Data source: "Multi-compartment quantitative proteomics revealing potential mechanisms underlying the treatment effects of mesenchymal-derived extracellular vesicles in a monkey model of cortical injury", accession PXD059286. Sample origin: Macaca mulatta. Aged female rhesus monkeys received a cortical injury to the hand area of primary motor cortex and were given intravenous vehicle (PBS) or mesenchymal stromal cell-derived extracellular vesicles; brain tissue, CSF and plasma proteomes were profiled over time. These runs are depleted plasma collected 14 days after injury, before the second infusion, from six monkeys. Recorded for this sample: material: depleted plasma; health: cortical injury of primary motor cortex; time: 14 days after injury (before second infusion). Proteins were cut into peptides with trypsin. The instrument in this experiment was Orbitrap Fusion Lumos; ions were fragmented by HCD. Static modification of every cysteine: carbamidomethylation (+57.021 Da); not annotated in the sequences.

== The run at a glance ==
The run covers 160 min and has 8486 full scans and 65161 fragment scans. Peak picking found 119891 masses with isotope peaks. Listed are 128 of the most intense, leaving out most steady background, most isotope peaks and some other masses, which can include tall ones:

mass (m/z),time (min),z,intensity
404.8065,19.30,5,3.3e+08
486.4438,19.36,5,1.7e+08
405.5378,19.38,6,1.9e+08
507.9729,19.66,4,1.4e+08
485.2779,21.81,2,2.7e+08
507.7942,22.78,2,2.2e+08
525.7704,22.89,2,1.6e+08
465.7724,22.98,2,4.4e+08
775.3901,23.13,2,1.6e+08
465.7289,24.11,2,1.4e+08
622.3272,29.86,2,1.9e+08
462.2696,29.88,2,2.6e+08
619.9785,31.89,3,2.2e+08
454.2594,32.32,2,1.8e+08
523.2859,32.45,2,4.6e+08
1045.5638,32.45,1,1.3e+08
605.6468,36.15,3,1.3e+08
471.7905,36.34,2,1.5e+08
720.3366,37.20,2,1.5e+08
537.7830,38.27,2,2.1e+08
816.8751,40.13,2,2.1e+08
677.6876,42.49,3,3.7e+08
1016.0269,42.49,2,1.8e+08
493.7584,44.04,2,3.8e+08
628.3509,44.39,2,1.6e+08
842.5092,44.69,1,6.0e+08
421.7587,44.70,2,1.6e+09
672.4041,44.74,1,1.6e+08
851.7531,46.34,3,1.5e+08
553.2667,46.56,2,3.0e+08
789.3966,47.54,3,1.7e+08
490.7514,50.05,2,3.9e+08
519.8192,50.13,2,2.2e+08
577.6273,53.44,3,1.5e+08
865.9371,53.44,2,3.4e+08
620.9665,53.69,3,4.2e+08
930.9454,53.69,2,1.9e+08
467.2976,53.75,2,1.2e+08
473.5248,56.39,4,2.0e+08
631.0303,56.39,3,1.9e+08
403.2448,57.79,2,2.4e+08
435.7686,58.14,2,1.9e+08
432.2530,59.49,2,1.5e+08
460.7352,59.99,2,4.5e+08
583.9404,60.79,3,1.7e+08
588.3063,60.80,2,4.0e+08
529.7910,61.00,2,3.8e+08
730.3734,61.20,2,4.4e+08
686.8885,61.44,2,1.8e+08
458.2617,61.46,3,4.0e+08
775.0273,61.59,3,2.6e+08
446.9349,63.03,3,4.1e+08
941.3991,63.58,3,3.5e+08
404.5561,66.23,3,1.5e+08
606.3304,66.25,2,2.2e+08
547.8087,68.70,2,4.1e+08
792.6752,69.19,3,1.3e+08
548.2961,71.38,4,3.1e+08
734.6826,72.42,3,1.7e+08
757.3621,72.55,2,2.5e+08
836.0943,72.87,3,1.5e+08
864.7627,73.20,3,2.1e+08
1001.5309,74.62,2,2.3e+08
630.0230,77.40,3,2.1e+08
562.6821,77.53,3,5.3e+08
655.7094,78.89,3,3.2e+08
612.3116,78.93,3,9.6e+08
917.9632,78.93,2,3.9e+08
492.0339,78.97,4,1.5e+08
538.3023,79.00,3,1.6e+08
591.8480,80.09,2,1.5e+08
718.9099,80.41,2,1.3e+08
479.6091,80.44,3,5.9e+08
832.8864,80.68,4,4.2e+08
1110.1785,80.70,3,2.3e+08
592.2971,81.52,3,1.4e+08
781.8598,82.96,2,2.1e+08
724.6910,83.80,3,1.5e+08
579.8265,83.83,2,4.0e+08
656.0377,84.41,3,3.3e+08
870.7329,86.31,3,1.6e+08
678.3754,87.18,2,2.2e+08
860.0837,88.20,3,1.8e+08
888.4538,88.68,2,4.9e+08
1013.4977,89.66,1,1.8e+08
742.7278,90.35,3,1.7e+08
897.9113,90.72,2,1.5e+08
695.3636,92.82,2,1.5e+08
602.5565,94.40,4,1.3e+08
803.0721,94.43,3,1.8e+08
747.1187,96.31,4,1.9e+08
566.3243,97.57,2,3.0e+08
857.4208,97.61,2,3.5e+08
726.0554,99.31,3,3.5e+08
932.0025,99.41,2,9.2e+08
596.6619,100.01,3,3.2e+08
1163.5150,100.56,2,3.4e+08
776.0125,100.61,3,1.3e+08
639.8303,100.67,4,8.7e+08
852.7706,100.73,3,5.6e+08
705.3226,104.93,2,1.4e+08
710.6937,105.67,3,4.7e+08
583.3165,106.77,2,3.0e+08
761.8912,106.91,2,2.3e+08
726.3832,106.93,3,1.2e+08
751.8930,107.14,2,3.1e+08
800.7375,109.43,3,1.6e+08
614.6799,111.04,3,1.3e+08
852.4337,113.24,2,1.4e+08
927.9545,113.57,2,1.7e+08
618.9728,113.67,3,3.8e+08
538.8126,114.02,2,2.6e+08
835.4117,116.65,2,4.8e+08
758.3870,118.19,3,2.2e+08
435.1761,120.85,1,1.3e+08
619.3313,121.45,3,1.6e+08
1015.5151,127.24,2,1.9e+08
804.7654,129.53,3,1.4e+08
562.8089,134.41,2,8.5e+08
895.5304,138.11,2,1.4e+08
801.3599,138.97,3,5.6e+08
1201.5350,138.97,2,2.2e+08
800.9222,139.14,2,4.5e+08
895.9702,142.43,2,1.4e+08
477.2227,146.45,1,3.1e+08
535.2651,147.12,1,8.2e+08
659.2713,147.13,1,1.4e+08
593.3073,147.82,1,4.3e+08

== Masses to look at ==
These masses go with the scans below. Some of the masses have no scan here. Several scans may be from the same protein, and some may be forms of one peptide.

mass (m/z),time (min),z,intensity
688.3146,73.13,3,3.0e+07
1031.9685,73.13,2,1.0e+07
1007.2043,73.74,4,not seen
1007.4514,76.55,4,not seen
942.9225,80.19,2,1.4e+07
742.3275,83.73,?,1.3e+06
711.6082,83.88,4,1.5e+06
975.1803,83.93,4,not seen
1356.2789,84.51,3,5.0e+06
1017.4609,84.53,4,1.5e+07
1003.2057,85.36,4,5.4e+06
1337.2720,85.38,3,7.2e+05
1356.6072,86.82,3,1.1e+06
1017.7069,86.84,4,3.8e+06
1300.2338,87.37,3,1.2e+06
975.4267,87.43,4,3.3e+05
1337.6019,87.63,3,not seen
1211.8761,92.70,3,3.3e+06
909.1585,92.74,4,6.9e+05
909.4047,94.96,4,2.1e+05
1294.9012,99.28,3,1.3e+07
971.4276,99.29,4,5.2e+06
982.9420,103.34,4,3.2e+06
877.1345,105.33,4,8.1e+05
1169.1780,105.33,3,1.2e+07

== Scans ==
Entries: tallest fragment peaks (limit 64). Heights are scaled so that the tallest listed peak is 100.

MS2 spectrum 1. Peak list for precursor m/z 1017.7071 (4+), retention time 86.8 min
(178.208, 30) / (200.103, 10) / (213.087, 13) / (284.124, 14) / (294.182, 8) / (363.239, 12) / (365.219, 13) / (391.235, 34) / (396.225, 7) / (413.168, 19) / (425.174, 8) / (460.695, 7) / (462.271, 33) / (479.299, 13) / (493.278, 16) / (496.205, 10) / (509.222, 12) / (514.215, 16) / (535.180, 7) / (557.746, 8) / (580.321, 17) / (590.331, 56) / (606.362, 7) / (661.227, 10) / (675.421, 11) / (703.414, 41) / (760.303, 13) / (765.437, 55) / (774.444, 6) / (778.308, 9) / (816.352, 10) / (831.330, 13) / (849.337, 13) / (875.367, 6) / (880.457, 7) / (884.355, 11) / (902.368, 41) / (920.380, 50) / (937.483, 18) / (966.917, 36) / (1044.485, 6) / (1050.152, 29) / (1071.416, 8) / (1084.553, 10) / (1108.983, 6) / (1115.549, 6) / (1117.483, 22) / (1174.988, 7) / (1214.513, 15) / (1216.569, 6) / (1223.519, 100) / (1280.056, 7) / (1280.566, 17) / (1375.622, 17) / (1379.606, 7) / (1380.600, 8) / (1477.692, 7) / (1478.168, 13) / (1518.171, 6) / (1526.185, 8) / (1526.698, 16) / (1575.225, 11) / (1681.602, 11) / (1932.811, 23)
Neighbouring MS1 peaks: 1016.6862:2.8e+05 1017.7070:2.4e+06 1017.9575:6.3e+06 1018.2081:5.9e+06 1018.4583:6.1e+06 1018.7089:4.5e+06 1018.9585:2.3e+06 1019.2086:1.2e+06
Putative peptide: CSGTEGSVAAPPPVAQLPDAETPSEEDCMFGN(+0.98)GKGYRGK
How sure: fairly high
Lower-ranked matches: n/a
Peak assignments:
y5	580.321
y7	765.437
y8	880.457
y9	937.483
y10	1084.553
y12	1375.622
y17	1932.811
y17++	966.917
y20++	1117.483
y21++	1174.988
y22++	1223.519
y23++	1280.056
y25++	1379.606
y27++	1477.692
y28++	1526.185
y29+++	1050.152
b5	535.180
b8	778.308
b9	849.337
b10	920.380
y20-NH3++	1108.983
y22-H2O++	1214.513
b7-H2O	661.227
b8-H2O	760.303
b9-H2O	831.330
b10-H2O	902.368
internal AQ	200.103
internal PD	213.087
internal PDA	284.124
internal PPV	294.182
internal PPVA	365.219
internal PPPV	391.235
internal PVAQ	396.225
internal PDAE	413.168
internal PPPVA	462.271
internal PPVAQ	493.278
internal PDAET	514.215
internal PPPVAQ	590.331
internal PPVAQL	606.362
y23++ 13C	1280.566
y28++ 13C	1526.698

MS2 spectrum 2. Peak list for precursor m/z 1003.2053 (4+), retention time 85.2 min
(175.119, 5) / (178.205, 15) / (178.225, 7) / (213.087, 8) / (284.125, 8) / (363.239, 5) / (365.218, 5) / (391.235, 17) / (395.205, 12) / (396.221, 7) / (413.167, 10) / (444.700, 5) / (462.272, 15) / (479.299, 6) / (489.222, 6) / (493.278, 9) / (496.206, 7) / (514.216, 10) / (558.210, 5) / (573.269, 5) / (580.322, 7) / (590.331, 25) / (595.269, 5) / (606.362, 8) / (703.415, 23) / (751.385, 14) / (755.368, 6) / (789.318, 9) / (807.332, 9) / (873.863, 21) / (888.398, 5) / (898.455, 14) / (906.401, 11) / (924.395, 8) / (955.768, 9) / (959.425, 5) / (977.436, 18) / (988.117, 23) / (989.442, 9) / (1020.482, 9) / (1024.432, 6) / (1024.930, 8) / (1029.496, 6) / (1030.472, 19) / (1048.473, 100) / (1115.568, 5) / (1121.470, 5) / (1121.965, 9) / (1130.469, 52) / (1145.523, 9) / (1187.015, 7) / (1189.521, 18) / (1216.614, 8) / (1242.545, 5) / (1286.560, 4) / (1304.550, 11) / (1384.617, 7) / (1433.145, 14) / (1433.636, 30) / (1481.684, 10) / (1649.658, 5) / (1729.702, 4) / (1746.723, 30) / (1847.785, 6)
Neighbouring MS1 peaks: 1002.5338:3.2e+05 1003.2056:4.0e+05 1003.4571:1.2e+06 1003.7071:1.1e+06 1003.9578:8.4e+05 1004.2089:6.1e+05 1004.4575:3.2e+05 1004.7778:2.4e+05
Putative peptide: KCSGTEGSVAAPPPVAQLPDAETPSEEDCMFGNGKGYR
How sure: high
Lower-ranked matches: n/a
Peak assignments:
y1	175.119
y3	395.205
y5	580.322
y7	751.385
y8	898.455
y9	1029.496
y10	1189.521
y10++	595.269
y11	1304.550
y14	1649.658
y15	1746.723
y15++	873.863
y16	1847.785
y16++	924.395
y18++	1024.432
y20++	1130.469
y21++	1187.015
y23++	1286.560
y25++	1384.617
y26++	1433.145
y26+++	955.768
y27++	1481.684
y27+++	988.117
b8	807.332
b9	906.401
b10	977.436
b10++	489.222
b11	1048.473
b12	1145.523
b12++	573.269
b16++	755.368
y15-NH3	1729.702
y20-H2O++	1121.470
y20-NH3++	1121.965
y22-NH3++	1242.545
b8-H2O	789.318
b9-H2O	888.398
b9-H2O++	444.700
b10-H2O	959.425
b11-H2O	1030.472
a11	1020.482
internal PD	213.087
internal PDA	284.125
internal PPVA	365.218
internal PPPV	391.235
internal PDAE	413.167
internal PPPVA	462.272
internal PPVAQ	493.278
internal PDAET	514.216
internal PPPVAQ	590.331
internal PPVAQL	606.362
y18++ 13C	1024.930
y26++ 13C	1433.636

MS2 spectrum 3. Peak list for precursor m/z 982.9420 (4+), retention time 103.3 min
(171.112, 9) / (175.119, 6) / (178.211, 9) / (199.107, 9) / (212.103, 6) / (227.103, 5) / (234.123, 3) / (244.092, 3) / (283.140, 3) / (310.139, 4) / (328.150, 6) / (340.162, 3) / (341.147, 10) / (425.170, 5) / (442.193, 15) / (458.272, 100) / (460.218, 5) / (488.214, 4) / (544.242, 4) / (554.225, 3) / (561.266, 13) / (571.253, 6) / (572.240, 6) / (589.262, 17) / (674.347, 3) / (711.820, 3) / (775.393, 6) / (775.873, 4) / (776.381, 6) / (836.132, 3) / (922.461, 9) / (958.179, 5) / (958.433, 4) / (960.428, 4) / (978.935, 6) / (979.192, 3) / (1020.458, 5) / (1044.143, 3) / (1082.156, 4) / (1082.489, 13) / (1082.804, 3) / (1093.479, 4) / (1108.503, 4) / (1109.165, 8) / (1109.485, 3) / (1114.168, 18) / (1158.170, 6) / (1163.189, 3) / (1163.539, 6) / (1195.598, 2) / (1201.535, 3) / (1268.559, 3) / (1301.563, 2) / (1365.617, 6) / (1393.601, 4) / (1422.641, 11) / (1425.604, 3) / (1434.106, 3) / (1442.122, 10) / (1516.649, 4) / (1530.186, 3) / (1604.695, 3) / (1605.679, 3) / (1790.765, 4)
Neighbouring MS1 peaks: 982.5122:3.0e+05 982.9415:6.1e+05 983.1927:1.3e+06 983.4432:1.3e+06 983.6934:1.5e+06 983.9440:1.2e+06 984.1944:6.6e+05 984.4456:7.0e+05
Putative peptide: TPENFPNAGLTMNYCRNPDADKGPWCFTTDPSVR
How sure: fairly high
Lower-ranked matches: n/a
Peak assignments:
y1	175.119
y4	458.272
y6	674.347
y7	775.393
y8	922.461
y9	1082.489
y10	1268.559
y11	1365.617
y12	1422.641
y12++	711.820
y13++	775.873
y29+++	1114.168
y30+++	1163.189
b2	199.107
b3	328.150
b4	442.193
b5	589.262
b3-H2O	310.139
b4-NH3	425.170
b5-H2O	571.253
b5-NH3	572.240
a2	171.112
a5	561.266
internal PN	212.103
internal PE	227.103
internal EN	244.092
internal PNA	283.140
internal PNAG	340.162
internal PEN	341.147
internal LTMN	460.218
internal PENF	488.214
y13++ 13C	776.381

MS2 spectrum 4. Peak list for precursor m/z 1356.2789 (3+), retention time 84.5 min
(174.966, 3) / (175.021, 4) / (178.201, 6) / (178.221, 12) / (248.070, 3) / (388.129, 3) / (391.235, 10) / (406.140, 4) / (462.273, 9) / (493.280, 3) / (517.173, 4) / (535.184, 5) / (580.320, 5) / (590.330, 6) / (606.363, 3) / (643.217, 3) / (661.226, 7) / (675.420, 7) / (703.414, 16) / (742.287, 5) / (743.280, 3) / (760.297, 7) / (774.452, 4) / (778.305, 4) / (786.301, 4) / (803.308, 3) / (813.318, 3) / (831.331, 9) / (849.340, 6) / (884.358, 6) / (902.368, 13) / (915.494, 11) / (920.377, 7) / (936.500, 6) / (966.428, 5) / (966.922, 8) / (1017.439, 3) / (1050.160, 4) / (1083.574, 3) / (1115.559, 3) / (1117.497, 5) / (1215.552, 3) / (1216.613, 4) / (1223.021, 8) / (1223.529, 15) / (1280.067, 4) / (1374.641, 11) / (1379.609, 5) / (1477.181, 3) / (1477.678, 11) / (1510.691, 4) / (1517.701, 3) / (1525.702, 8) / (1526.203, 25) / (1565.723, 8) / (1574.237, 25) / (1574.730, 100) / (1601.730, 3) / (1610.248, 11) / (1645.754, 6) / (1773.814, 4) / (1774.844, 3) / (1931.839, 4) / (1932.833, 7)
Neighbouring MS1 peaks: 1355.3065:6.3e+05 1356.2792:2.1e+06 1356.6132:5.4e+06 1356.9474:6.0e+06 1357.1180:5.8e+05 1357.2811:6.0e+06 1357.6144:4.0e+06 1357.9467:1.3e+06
Against scan 1, the neutral mass is about 0.98 Da lighter. The peaks in common include that scan's b5, b8, b9, b10 and y5. Moved by the same mass, divided by the ion's charge: that scan's y9 to 936.500, y10 to 1083.574, y12 to 1374.641, y17 to 1931.839, y17++ to 966.428.
Putative peptide: CSGTEGSVAAPPPVAQLPDAETPSEEDCMFGNGKGYRGK
How sure: fairly high
Lower-ranked matches: n/a
Peak assignments:
y5	580.320
y9	936.500
y10	1083.574
y12	1374.641
y17	1931.839
y17++	966.428
y22++	1223.021
y27++	1477.181
y28++	1525.702
y29++	1574.237
b2	248.070
b4	406.140
b5	535.184
b8	778.305
b9	849.340
b10	920.377
b11	1017.439
y29-NH3++	1565.723
b4-H2O	388.129
b5-H2O	517.173
b7-H2O	661.226
b8-H2O	760.297
b9-H2O	831.331
b10-H2O	902.368
internal PPPV	391.235
internal PPPVA	462.273
internal PPVAQ	493.280
internal PPPVAQ	590.330
internal PPVAQL	606.363
y17++ 13C	966.922
y22++ 13C	1223.529
y28++ 13C	1526.203
y17 13C	1932.833

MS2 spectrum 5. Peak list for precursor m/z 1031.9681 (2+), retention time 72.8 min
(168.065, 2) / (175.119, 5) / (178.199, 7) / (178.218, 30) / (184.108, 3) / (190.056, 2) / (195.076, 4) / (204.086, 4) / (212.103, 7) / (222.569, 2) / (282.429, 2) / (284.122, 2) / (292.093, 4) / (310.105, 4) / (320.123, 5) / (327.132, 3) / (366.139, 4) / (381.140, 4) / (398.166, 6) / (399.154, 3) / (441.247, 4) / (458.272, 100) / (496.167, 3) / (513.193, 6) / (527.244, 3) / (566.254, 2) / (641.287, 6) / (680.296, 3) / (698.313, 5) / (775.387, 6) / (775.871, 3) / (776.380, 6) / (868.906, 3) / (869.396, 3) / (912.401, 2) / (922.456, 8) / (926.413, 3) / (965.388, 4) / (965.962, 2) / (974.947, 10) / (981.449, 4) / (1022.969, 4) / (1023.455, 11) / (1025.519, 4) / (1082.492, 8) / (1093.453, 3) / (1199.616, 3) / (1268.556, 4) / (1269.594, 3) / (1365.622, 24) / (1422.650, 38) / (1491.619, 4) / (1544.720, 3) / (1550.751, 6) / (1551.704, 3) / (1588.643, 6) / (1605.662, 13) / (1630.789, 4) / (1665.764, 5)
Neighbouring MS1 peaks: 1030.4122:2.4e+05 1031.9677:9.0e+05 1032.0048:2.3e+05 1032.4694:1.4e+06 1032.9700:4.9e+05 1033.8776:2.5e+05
Against scan 3, this peptide measures about 1865.82 Da lighter. The peaks in common include that scan's y4, y7, y8, y9, y10, y11, y12 and y13++.
Putative peptide: NPDADKGPWCFTTDPSVR
How sure: high
Lower-ranked matches: n/a
Peak assignments:
y1	175.119
y4	458.272
y7	775.387
y8	922.456
y9	1082.492
y10	1268.556
y11	1365.622
y12	1422.650
y13	1550.751
y13++	775.871
y14	1665.764
y15++	868.906
y16++	926.413
y17++	974.947
b2	212.103
b3	327.132
b4	398.166
b5	513.193
b6	641.287
b7	698.313
b9	981.449
b14	1605.662
y4-NH3	441.247
b2-NH3	195.076
b3-NH3	310.105
b4-NH3	381.140
b5-NH3	496.167
b7-H2O	680.296
b14-NH3	1588.643
a2	184.108
prec-H2O++	1022.969
prec-NH3++	1023.455
internal PDA	284.122
internal PDADK	527.244

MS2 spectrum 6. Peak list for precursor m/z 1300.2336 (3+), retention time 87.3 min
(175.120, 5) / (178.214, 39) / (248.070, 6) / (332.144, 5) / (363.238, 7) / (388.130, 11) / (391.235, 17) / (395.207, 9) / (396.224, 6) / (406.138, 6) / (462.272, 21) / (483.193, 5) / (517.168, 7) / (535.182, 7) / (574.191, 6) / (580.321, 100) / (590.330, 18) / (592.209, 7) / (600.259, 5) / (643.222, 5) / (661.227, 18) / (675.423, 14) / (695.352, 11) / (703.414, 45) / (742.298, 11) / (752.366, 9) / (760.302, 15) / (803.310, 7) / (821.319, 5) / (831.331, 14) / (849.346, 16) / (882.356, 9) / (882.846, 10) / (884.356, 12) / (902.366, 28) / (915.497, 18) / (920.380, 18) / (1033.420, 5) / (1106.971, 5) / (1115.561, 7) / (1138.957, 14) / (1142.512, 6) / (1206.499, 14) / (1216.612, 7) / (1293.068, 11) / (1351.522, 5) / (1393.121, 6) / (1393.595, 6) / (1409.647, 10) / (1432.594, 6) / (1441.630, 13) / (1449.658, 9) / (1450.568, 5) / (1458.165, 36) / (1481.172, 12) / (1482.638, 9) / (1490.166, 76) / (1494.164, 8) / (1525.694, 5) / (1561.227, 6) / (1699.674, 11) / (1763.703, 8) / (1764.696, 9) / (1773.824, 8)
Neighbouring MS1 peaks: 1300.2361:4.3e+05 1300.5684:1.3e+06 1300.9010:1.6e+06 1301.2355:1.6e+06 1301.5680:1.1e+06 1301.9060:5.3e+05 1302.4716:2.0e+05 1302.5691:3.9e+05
Compared with scan 1, this peptide measures about 169.12 Da lighter. Shared peaks include that scan's b5, b9 and b10. Shifted by that mass, divided by the ion's charge: that scan's y12 to 1206.499 (y10 here), y17 to 1763.703 (y15 here), y17++ to 882.356 (y15++ here), y22++ to 1138.957 (y20++ here), y27++ to 1393.121 (y25++ here).
Putative peptide: CSGTEGSVAAPPPVAQLPDAETPSEEDCM(+15.99)FGN(+0.98)GKGYR
How sure: high
Lower-ranked matches: n/a
Peak assignments:
y1	175.120
y3	395.207
y5	580.321
y6	695.352
y7	752.366
y10	1206.499
y12	1450.568
y15	1763.703
y15++	882.356
y20++	1138.957
y25++	1393.121
y26++	1441.630
y27++	1490.166
y28++	1525.694
y29++	1561.227
b2	248.070
b4	406.138
b5	535.182
b6	592.209
b9	849.346
b10	920.380
y10-CH4SO	1142.512
y26-CH4SO++	1409.647
y27-CH4SO++	1458.165
y27-H2O++	1481.172
b4-H2O	388.130
b5-H2O	517.168
b6-H2O	574.191
b7-H2O	661.227
b8-H2O	760.302
b9-H2O	831.331
b10-H2O	902.366
internal PPPV	391.235
internal PVAQ	396.224
internal PPPVA	462.272
internal PPPVAQ	590.330
y15 13C	1764.696

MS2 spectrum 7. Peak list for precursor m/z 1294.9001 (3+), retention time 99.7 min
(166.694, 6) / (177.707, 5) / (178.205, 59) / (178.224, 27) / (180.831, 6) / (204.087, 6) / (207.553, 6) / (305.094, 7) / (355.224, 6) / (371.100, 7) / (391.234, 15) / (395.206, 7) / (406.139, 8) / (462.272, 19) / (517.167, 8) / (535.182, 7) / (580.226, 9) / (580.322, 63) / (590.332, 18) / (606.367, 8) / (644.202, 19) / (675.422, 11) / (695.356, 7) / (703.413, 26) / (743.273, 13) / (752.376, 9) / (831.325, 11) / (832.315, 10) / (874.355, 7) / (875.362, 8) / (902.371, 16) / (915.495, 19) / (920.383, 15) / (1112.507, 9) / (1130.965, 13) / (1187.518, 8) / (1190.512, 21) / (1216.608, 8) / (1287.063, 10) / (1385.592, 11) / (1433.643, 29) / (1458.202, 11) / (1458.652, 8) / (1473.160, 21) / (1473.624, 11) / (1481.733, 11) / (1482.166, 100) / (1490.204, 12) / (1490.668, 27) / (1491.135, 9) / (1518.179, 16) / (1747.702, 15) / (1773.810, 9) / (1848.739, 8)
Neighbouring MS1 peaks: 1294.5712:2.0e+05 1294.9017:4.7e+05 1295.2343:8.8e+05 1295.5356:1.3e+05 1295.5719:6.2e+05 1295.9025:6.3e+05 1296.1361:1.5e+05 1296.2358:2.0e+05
Relative to scan 6, this peptide measures about 16.00 Da lighter. Shared peaks include scan 6's b4, b5, b10, y3, y5, y6 and y7. Moved by the same mass, divided by the ion's charge: that scan's y10 to 1190.512, y15 to 1747.702, y15++ to 874.355, y20++ to 1130.965, y26++ to 1433.643.
Putative peptide: CSGTEGSVAAPPPVAQLPDAETPSEEDCMFGN(+0.98)GKGYR
How sure: fairly high
Lower-ranked matches: n/a
Peak assignments:
y3	395.206
y5	580.322
y6	695.356
y7	752.376
y10	1190.512
y15	1747.702
y15++	874.355
y16	1848.739
y20++	1130.965
y21++	1187.518
y23++	1287.063
y26++	1433.643
y27++	1482.166
b3	305.094
b4	406.139
b5	535.182
b10	920.383
y27-H2O++	1473.160
y27-NH3++	1473.624
b5-H2O	517.167
b9-H2O	831.325
b10-H2O	902.371
internal PPPV	391.234
internal PPPVA	462.272
internal PPPVAQ	590.332
internal PPVAQL	606.367

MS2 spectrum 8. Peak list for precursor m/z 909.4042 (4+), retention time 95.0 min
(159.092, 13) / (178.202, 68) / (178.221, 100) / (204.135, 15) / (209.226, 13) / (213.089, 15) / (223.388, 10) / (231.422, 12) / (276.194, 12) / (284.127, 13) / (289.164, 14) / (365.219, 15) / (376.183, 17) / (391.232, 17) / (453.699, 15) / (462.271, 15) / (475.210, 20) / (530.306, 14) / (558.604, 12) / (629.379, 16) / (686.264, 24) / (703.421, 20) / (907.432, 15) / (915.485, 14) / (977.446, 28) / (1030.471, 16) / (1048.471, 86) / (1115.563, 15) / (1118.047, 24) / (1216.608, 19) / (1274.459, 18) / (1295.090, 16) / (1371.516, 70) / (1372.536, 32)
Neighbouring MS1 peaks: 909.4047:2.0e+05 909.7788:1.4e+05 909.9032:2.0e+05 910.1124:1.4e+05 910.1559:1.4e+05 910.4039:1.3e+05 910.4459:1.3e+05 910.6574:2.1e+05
Compared with scan 2, the neutral mass is about 375.20 Da lighter. Recurring here: scan 2's b10 and b11. Moved by the same mass, divided by the ion's charge: scan 2's y7 to 376.183 (y4 here), y14 to 1274.459 (y11 here), y15 to 1371.516 (y12 here), y15++ to 686.264 (y12++ here).
Putative peptide: KCSGTEGSVAAPPPVAQLPDAETPSEEDCMFGN(+0.98)GK
How sure: low
Lower-ranked matches: n/a
Peak assignments:
y2	204.135
y4	376.183
y11	1274.459
y12	1371.516
y12++	686.264
b9++	453.699
b10	977.446
b11	1048.471
b11-H2O	1030.471
internal PPVA	365.219
internal PPPV	391.232
internal PPPVA	462.271

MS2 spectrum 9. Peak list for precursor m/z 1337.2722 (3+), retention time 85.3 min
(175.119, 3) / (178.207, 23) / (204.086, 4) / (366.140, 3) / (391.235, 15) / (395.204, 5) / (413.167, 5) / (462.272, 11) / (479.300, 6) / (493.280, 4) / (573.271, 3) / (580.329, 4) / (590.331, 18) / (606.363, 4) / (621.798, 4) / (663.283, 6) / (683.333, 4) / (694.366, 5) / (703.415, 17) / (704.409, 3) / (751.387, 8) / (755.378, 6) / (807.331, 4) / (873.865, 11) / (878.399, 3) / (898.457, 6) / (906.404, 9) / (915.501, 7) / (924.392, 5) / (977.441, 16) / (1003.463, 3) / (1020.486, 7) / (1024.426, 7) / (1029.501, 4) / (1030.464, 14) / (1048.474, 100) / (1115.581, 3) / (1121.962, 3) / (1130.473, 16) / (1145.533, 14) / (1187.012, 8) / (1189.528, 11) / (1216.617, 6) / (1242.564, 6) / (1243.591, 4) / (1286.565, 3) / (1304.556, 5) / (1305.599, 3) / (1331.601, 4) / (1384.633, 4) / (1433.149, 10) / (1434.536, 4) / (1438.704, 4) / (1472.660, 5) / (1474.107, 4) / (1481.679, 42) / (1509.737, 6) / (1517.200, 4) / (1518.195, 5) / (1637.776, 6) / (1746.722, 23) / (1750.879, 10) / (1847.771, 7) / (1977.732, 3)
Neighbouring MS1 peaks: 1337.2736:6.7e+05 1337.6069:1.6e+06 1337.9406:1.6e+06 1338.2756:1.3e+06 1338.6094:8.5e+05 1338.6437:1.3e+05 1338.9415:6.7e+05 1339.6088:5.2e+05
Same neutral mass as scan 2, at another charge and at about the same time. Shared peaks include scan 2's y16++, y18++, y20++, y21++, y23++, y25++, y26++ and y27++.
Putative peptide: KCSGTEGSVAAPPPVAQLPDAETPSEEDCMFGNGKGYR
How sure: high
Lower-ranked matches: n/a
Peak assignments:
y1	175.119
y3	395.204
y5	580.329
y6	694.366
y7	751.387
y8	898.457
y9	1029.501
y10	1189.528
y11	1304.556
y15	1746.722
y15++	873.865
y16	1847.771
y16++	924.392
y18++	1024.426
y20++	1130.473
y21++	1187.012
y23++	1286.565
y25++	1384.633
y26++	1433.149
y27++	1481.679
y28++	1517.200
b6	663.283
b8	807.331
b9	906.404
b10	977.441
b11	1048.474
b12	1145.533
b12++	573.271
b13	1242.564
b13++	621.798
b15	1438.704
b16	1509.737
b16++	755.378
b17	1637.776
b18	1750.879
y20-NH3++	1121.962
y27-H2O++	1472.660
b11-H2O	1030.464
a11	1020.486
prec-NH3+++	1331.601
internal PPPV	391.235
internal PDAE	413.167
internal PPPVA	462.272
internal PPVAQ	493.280
internal PPPVAQ	590.331
internal PPVAQL	606.363

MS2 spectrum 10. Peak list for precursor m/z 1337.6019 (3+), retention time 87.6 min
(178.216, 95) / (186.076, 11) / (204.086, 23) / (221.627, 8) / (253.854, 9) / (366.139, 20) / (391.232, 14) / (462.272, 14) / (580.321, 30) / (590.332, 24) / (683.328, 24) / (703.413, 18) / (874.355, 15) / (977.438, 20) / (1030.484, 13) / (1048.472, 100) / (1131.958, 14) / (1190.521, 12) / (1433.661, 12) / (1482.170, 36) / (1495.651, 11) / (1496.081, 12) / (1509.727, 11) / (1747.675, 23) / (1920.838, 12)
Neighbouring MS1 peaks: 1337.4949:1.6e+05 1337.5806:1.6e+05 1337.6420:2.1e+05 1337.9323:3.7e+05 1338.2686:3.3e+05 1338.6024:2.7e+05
Compared with scan 9, the neutral mass is about 0.99 Da heavier. Recurring here: that scan's b10, b11, b16 and y5. Shifted by that mass, divided by the ion's charge: that scan's y9 to 1030.484, y10 to 1190.521, y15 to 1747.675, y15++ to 874.355, y26++ to 1433.661.
Putative peptide: KCSGTEGSVAAPPPVAQLPDAETPSEEDCMFGN(+0.98)GKGYR
How sure: low
Lower-ranked matches: n/a
Peak assignments:
y5	580.321
y9	1030.484
y10	1190.521
y15	1747.675
y15++	874.355
y26++	1433.661
y27++	1482.170
b10	977.438
b11	1048.472
b16	1509.727
internal PPPV	391.232
internal PPPVA	462.272
internal PPPVAQ	590.332

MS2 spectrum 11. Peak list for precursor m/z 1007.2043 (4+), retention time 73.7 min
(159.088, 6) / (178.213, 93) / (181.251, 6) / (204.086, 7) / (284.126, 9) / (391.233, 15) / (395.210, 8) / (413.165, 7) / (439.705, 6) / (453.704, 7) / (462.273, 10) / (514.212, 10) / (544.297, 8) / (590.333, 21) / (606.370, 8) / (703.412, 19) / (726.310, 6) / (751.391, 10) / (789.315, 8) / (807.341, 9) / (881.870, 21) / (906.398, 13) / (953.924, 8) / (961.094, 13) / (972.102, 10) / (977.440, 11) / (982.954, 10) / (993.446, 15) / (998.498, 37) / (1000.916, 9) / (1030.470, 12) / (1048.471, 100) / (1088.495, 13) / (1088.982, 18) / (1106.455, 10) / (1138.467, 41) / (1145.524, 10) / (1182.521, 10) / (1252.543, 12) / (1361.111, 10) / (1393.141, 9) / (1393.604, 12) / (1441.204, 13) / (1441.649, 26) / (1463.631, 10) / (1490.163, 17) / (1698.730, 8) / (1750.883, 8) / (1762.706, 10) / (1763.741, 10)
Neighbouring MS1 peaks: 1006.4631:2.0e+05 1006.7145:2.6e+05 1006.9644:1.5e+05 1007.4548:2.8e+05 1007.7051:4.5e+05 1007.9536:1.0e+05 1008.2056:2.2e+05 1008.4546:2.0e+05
Relative to scan 9, this peptide measures about 15.99 Da heavier. The peaks in common include that scan's b8, b9, b10, b11, b12, b18, y3 and y7. Shifted by that mass, divided by the ion's charge: that scan's y15 to 1762.706, y15++ to 881.870, y20++ to 1138.467.
Putative peptide: KCSGTEGSVAAPPPVAQLPDAETPSEEDCM(+15.99)FGNGKGYR
How sure: low
Lower-ranked matches: n/a
Peak assignments:
y3	395.210
y7	751.391
y15	1762.706
y15++	881.870
y20++	1138.467
y26+++	961.094
y27+++	993.446
b8	807.341
b9	906.398
b9++	453.704
b10	977.440
b11	1048.471
b12	1145.524
b18	1750.883
y15-CH4SO	1698.730
b8-H2O	789.315
b11-H2O	1030.470
internal PDA	284.126
internal PPPV	391.233
internal PDAE	413.165
internal PPPVA	462.273
internal PDAET	514.212
internal PPPVAQ	590.333

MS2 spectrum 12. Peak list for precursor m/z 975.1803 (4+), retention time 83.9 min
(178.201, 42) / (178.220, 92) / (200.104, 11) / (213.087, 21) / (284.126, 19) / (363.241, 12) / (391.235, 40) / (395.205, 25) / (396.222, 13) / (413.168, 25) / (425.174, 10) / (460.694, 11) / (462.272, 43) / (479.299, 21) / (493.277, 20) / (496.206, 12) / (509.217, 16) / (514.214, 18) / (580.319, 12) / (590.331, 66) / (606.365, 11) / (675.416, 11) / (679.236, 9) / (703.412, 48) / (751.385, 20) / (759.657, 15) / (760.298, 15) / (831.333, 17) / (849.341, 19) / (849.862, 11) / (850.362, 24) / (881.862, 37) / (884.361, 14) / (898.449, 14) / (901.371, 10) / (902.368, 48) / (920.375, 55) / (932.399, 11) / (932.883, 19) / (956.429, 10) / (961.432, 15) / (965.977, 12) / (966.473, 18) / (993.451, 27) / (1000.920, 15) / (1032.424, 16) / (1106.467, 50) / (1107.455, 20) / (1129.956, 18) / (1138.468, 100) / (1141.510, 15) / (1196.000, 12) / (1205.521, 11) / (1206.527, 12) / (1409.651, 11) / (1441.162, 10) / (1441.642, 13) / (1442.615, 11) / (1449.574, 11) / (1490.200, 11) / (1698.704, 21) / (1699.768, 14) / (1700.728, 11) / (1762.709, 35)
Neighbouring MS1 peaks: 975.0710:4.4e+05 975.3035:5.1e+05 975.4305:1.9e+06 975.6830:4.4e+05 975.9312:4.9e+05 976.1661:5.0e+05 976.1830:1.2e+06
Relative to scan 6, the neutral mass is about 0.99 Da lighter. Shared peaks include scan 6's b9, b10, y3 and y5. Moved by the same mass, divided by the ion's charge: that scan's y7 to 751.385, y10 to 1205.521, y12 to 1449.574, y15 to 1762.709, y15++ to 881.862.
Putative peptide: CSGTEGSVAAPPPVAQLPDAETPSEEDCM(+15.99)FGNGKGYR
How sure: fairly high
Lower-ranked matches: n/a
Peak assignments:
y3	395.205
y5	580.319
y7	751.385
y8	898.449
y10	1205.521
y12	1449.574
y15	1762.709
y15++	881.862
y16++	932.399
y18++	1032.424
y20++	1138.468
y26++	1441.162
y27+++	993.451
b7	679.236
b9	849.341
b10	920.375
y15-CH4SO++	849.862
y20-CH4SO++	1106.467
y20-NH3++	1129.956
b8-H2O	760.298
b9-H2O	831.333
b10-H2O	902.368
internal PDA	284.126
internal PPPV	391.235
internal PVAQ	396.222
internal PDAE	413.168
internal PPPVA	462.272
internal PPVAQ	493.277
internal PDAET	514.214
internal PPPVAQ	590.331
internal PPVAQL	606.365
y10 13C	1206.527

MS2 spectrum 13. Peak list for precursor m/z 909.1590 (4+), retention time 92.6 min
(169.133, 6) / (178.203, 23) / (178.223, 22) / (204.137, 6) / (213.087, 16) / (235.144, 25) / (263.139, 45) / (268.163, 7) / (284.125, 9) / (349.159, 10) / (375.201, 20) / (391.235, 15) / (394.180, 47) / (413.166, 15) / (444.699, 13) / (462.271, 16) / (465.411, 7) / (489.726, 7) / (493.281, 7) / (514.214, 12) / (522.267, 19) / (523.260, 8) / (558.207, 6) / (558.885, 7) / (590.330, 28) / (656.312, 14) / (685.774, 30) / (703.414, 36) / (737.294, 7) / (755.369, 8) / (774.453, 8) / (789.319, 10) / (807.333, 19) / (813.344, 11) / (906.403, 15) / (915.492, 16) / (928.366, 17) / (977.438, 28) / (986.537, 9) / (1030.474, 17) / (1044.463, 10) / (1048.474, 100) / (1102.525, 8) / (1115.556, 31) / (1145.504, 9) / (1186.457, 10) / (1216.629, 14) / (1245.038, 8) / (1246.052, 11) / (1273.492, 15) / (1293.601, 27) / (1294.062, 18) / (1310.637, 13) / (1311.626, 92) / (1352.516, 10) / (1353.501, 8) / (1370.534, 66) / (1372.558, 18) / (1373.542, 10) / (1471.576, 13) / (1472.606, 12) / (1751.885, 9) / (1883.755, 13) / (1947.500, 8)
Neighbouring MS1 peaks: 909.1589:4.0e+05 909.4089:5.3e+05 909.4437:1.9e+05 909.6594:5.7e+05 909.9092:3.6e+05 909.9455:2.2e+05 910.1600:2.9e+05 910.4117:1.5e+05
Relative to scan 2, the neutral mass is about 376.19 Da lighter. The peaks in common include scan 2's b8, b9, b10, b11 and b16++. Moved by the same mass: scan 2's y5 to 204.137 (y2 here), y7 to 375.201 (y4 here), y8 to 522.267 (y5 here), y10 to 813.344 (y7 here), y11 to 928.366 (y8 here).
Putative peptide: KCSGTEGSVAAPPPVAQLPDAETPSEEDCMFGNGK
How sure: fairly high
Lower-ranked matches: n/a
Peak assignments:
y2	204.137
y4	375.201
y5	522.267
y7	813.344
y8	928.366
y10	1186.457
y11	1273.492
y12	1370.534
y12++	685.774
y13	1471.576
y17	1883.755
y23++	1245.038
y24++	1293.601
b8	807.333
b9	906.403
b10	977.438
b11	1048.474
b16++	755.369
y12-H2O	1352.516
y12-NH3	1353.501
b8-H2O	789.319
b9-H2O++	444.699
b11-H2O	1030.474
internal PD	213.087
internal PDA	284.125
internal PPPV	391.235
internal PDAE	413.166
internal PPPVA	462.271
internal PPVAQ	493.281
internal PDAET	514.214
internal PSEED	558.207
internal PPPVAQ	590.330

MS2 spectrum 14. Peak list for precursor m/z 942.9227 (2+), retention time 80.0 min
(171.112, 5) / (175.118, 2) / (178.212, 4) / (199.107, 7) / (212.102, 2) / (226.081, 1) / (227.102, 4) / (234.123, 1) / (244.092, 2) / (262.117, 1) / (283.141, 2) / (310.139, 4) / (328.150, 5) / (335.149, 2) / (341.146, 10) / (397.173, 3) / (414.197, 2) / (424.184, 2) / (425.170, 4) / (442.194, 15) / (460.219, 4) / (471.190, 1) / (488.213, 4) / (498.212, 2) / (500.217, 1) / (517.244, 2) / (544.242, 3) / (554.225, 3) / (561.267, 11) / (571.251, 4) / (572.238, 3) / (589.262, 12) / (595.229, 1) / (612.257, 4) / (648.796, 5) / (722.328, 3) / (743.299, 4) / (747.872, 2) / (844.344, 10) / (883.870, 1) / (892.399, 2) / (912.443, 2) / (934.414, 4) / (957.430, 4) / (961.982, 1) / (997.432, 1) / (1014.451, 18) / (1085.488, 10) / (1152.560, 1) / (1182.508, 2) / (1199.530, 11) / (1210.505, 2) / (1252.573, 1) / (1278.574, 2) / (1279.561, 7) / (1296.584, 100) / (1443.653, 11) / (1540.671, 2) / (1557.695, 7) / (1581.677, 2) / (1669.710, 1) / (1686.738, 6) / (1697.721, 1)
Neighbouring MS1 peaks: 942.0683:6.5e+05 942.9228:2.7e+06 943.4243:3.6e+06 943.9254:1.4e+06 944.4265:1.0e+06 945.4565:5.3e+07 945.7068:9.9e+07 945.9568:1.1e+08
Relative to scan 3, the neutral mass is about 2043.91 Da lighter. Recurring here: that scan's b2, b3, b4, b5 and y1.
Putative peptide: TPENFPNAGLTMNYCR
How sure: high
Lower-ranked matches: n/a
Peak assignments:
y1	175.118
y2	335.149
y3	498.212
y4	612.257
y5	743.299
y6	844.344
y7	957.430
y8	1014.451
y9	1085.488
y10	1199.530
y11	1296.584
y11++	648.796
y12	1443.653
y12++	722.328
y13	1557.695
y14	1686.738
y15++	892.399
b2	199.107
b3	328.150
b4	442.194
b5	589.262
y4-NH3	595.229
y8-NH3	997.432
y10-NH3	1182.508
y11-H2O	1278.574
y11-NH3	1279.561
y13-NH3	1540.671
y14-NH3	1669.710
b3-H2O	310.139
b4-H2O	424.184
b4-NH3	425.170
b5-H2O	571.251
b5-NH3	572.238
a2	171.112
a4	414.197
a5	561.267
prec-NH3++	934.414
internal PN	212.102
internal EN-H2O	226.081
internal PE	227.102
internal NF-CO	234.123
internal EN	244.092
internal NF	262.117
internal PNA	283.141
internal PEN	341.146
internal LTMN	460.219
internal PENF	488.213

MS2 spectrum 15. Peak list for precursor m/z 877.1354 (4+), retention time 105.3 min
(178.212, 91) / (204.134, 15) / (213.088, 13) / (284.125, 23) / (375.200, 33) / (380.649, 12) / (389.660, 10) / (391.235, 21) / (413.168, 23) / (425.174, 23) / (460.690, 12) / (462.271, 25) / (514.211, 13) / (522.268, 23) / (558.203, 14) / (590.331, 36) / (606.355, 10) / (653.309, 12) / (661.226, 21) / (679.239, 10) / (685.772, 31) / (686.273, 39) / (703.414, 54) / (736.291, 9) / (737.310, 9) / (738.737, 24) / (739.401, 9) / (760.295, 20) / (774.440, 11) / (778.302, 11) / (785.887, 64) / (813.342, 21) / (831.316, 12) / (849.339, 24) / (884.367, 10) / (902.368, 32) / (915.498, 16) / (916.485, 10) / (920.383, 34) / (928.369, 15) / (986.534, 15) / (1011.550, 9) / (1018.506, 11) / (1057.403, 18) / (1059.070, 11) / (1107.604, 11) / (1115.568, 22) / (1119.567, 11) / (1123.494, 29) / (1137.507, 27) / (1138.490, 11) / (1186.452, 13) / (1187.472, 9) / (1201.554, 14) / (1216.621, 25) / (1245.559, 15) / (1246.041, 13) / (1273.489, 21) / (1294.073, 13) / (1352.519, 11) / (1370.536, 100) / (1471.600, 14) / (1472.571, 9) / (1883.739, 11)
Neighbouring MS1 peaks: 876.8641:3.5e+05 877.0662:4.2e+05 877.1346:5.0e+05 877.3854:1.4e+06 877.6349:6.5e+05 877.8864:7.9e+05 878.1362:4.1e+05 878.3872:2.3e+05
Compared with scan 13, this peptide measures about 128.09 Da lighter. The peaks in common include scan 13's y7, y8, y10, y11, y12, y12++, y13 and y17. Moved by the same mass: scan 13's b8 to 679.239 (b7 here), b9 to 778.302 (b8 here), b10 to 849.339 (b9 here), b11 to 920.383 (b10 here).
Putative peptide: CSGTEGSVAAPPPVAQLPDAETPSEEDCMFGNGK
How sure: fairly high
Lower-ranked matches: n/a
Peak assignments:
y2	204.134
y4	375.200
y5	522.268
y6	653.309
y7	813.342
y8	928.369
y9	1057.403
y10	1186.452
y11	1273.489
y12	1370.536
y12++	685.772
y13	1471.600
y13++	736.291
y17	1883.739
b7	679.239
b8	778.302
b9	849.339
b10	920.383
y12-H2O	1352.519
b7-H2O	661.226
b8-H2O	760.295
b9-H2O	831.316
b10-H2O	902.368
internal PDA	284.125
internal PPPV	391.235
internal PDAE	413.168
internal PPPVA	462.271
internal PSEED	558.203
internal PPPVAQ	590.331
y12++ 13C	686.273

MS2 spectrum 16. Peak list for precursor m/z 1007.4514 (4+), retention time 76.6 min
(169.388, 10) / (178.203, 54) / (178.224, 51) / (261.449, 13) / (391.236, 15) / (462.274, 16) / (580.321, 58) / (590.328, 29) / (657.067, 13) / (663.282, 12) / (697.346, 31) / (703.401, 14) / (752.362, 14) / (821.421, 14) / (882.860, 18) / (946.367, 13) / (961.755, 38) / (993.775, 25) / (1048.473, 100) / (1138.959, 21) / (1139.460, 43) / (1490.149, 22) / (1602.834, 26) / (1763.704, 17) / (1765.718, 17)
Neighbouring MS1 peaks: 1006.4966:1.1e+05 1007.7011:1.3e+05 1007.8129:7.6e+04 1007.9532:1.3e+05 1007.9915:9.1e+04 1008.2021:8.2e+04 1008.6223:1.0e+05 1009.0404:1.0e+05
Relative to scan 6, this peptide measures about 128.10 Da heavier. Recurring here: that scan's y5, y7, y15, y20++ and y27++. Shifted by that mass: scan 6's b5 to 663.282 (b6 here), b10 to 1048.473 (b11 here).
Putative peptide: KCSGTEGSVAAPPPVAQLPDAETPSEEDCM(+15.99)FGN(+0.98)GKGYR
How sure: low
Lower-ranked matches: n/a
Peak assignments:
y5	580.321
y7	752.362
y15	1763.704
y20++	1138.959
y27++	1490.149
y27+++	993.775
b6	663.282
b11	1048.473
internal PPPV	391.236
internal PPPVA	462.274
internal PPPVAQ	590.328
y20++ 13C	1139.460

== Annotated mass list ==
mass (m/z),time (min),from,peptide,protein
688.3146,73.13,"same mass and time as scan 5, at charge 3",NPDADKGPWCFTTDPSVR,PLG
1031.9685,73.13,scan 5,NPDADKGPWCFTTDPSVR,PLG
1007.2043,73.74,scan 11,KCSGTEGSVAAPPPVAQLPDAETPSEEDCM(+15.99)FGNGKGYR (uncertain),"PLG, if the peptide is right"
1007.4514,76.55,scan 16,KCSGTEGSVAAPPPVAQLPDAETPSEEDCM(+15.99)FGN(+0.98)GKGYR (uncertain),"PLG, if the peptide is right"
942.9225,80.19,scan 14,TPENFPNAGLTMNYCR,PLG
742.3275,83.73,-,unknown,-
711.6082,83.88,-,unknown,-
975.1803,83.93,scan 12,CSGTEGSVAAPPPVAQLPDAETPSEEDCM(+15.99)FGNGKGYR,PLG
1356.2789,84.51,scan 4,CSGTEGSVAAPPPVAQLPDAETPSEEDCMFGNGKGYRGK,PLG
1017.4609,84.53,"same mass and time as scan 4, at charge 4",CSGTEGSVAAPPPVAQLPDAETPSEEDCMFGNGKGYRGK,PLG
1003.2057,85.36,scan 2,KCSGTEGSVAAPPPVAQLPDAETPSEEDCMFGNGKGYR,PLG
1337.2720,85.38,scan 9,KCSGTEGSVAAPPPVAQLPDAETPSEEDCMFGNGKGYR,PLG
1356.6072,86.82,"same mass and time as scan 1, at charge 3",CSGTEGSVAAPPPVAQLPDAETPSEEDCMFGN(+0.98)GKGYRGK,PLG
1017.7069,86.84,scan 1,CSGTEGSVAAPPPVAQLPDAETPSEEDCMFGN(+0.98)GKGYRGK,PLG
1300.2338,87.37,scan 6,CSGTEGSVAAPPPVAQLPDAETPSEEDCM(+15.99)FGN(+0.98)GKGYR,PLG
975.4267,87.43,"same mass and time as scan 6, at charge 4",CSGTEGSVAAPPPVAQLPDAETPSEEDCM(+15.99)FGN(+0.98)GKGYR,PLG
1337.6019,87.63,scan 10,KCSGTEGSVAAPPPVAQLPDAETPSEEDCMFGN(+0.98)GKGYR (uncertain),"PLG, if the peptide is right"
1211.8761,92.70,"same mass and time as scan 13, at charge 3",KCSGTEGSVAAPPPVAQLPDAETPSEEDCMFGNGK,PLG
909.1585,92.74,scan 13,KCSGTEGSVAAPPPVAQLPDAETPSEEDCMFGNGK,PLG
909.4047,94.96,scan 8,KCSGTEGSVAAPPPVAQLPDAETPSEEDCMFGN(+0.98)GK (uncertain),"PLG, if the peptide is right"
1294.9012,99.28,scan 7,CSGTEGSVAAPPPVAQLPDAETPSEEDCMFGN(+0.98)GKGYR,PLG
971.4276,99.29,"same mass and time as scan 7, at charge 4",CSGTEGSVAAPPPVAQLPDAETPSEEDCMFGN(+0.98)GKGYR,PLG
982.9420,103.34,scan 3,TPENFPNAGLTMNYCRNPDADKGPWCFTTDPSVR,PLG
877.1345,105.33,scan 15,CSGTEGSVAAPPPVAQLPDAETPSEEDCMFGNGK,PLG
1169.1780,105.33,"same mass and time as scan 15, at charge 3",CSGTEGSVAAPPPVAQLPDAETPSEEDCMFGNGK,PLG

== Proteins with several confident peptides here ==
- Scans 1, 2, 3, 4, 5, 6, 7, 9, 12, 13, 14 and 15: 8 peptides of Plasminogen (PLG, P12545). These scans cover residues 412-445 and 453-492 of its 810 residues. Scans 8, 10, 11 and 16 may belong here too.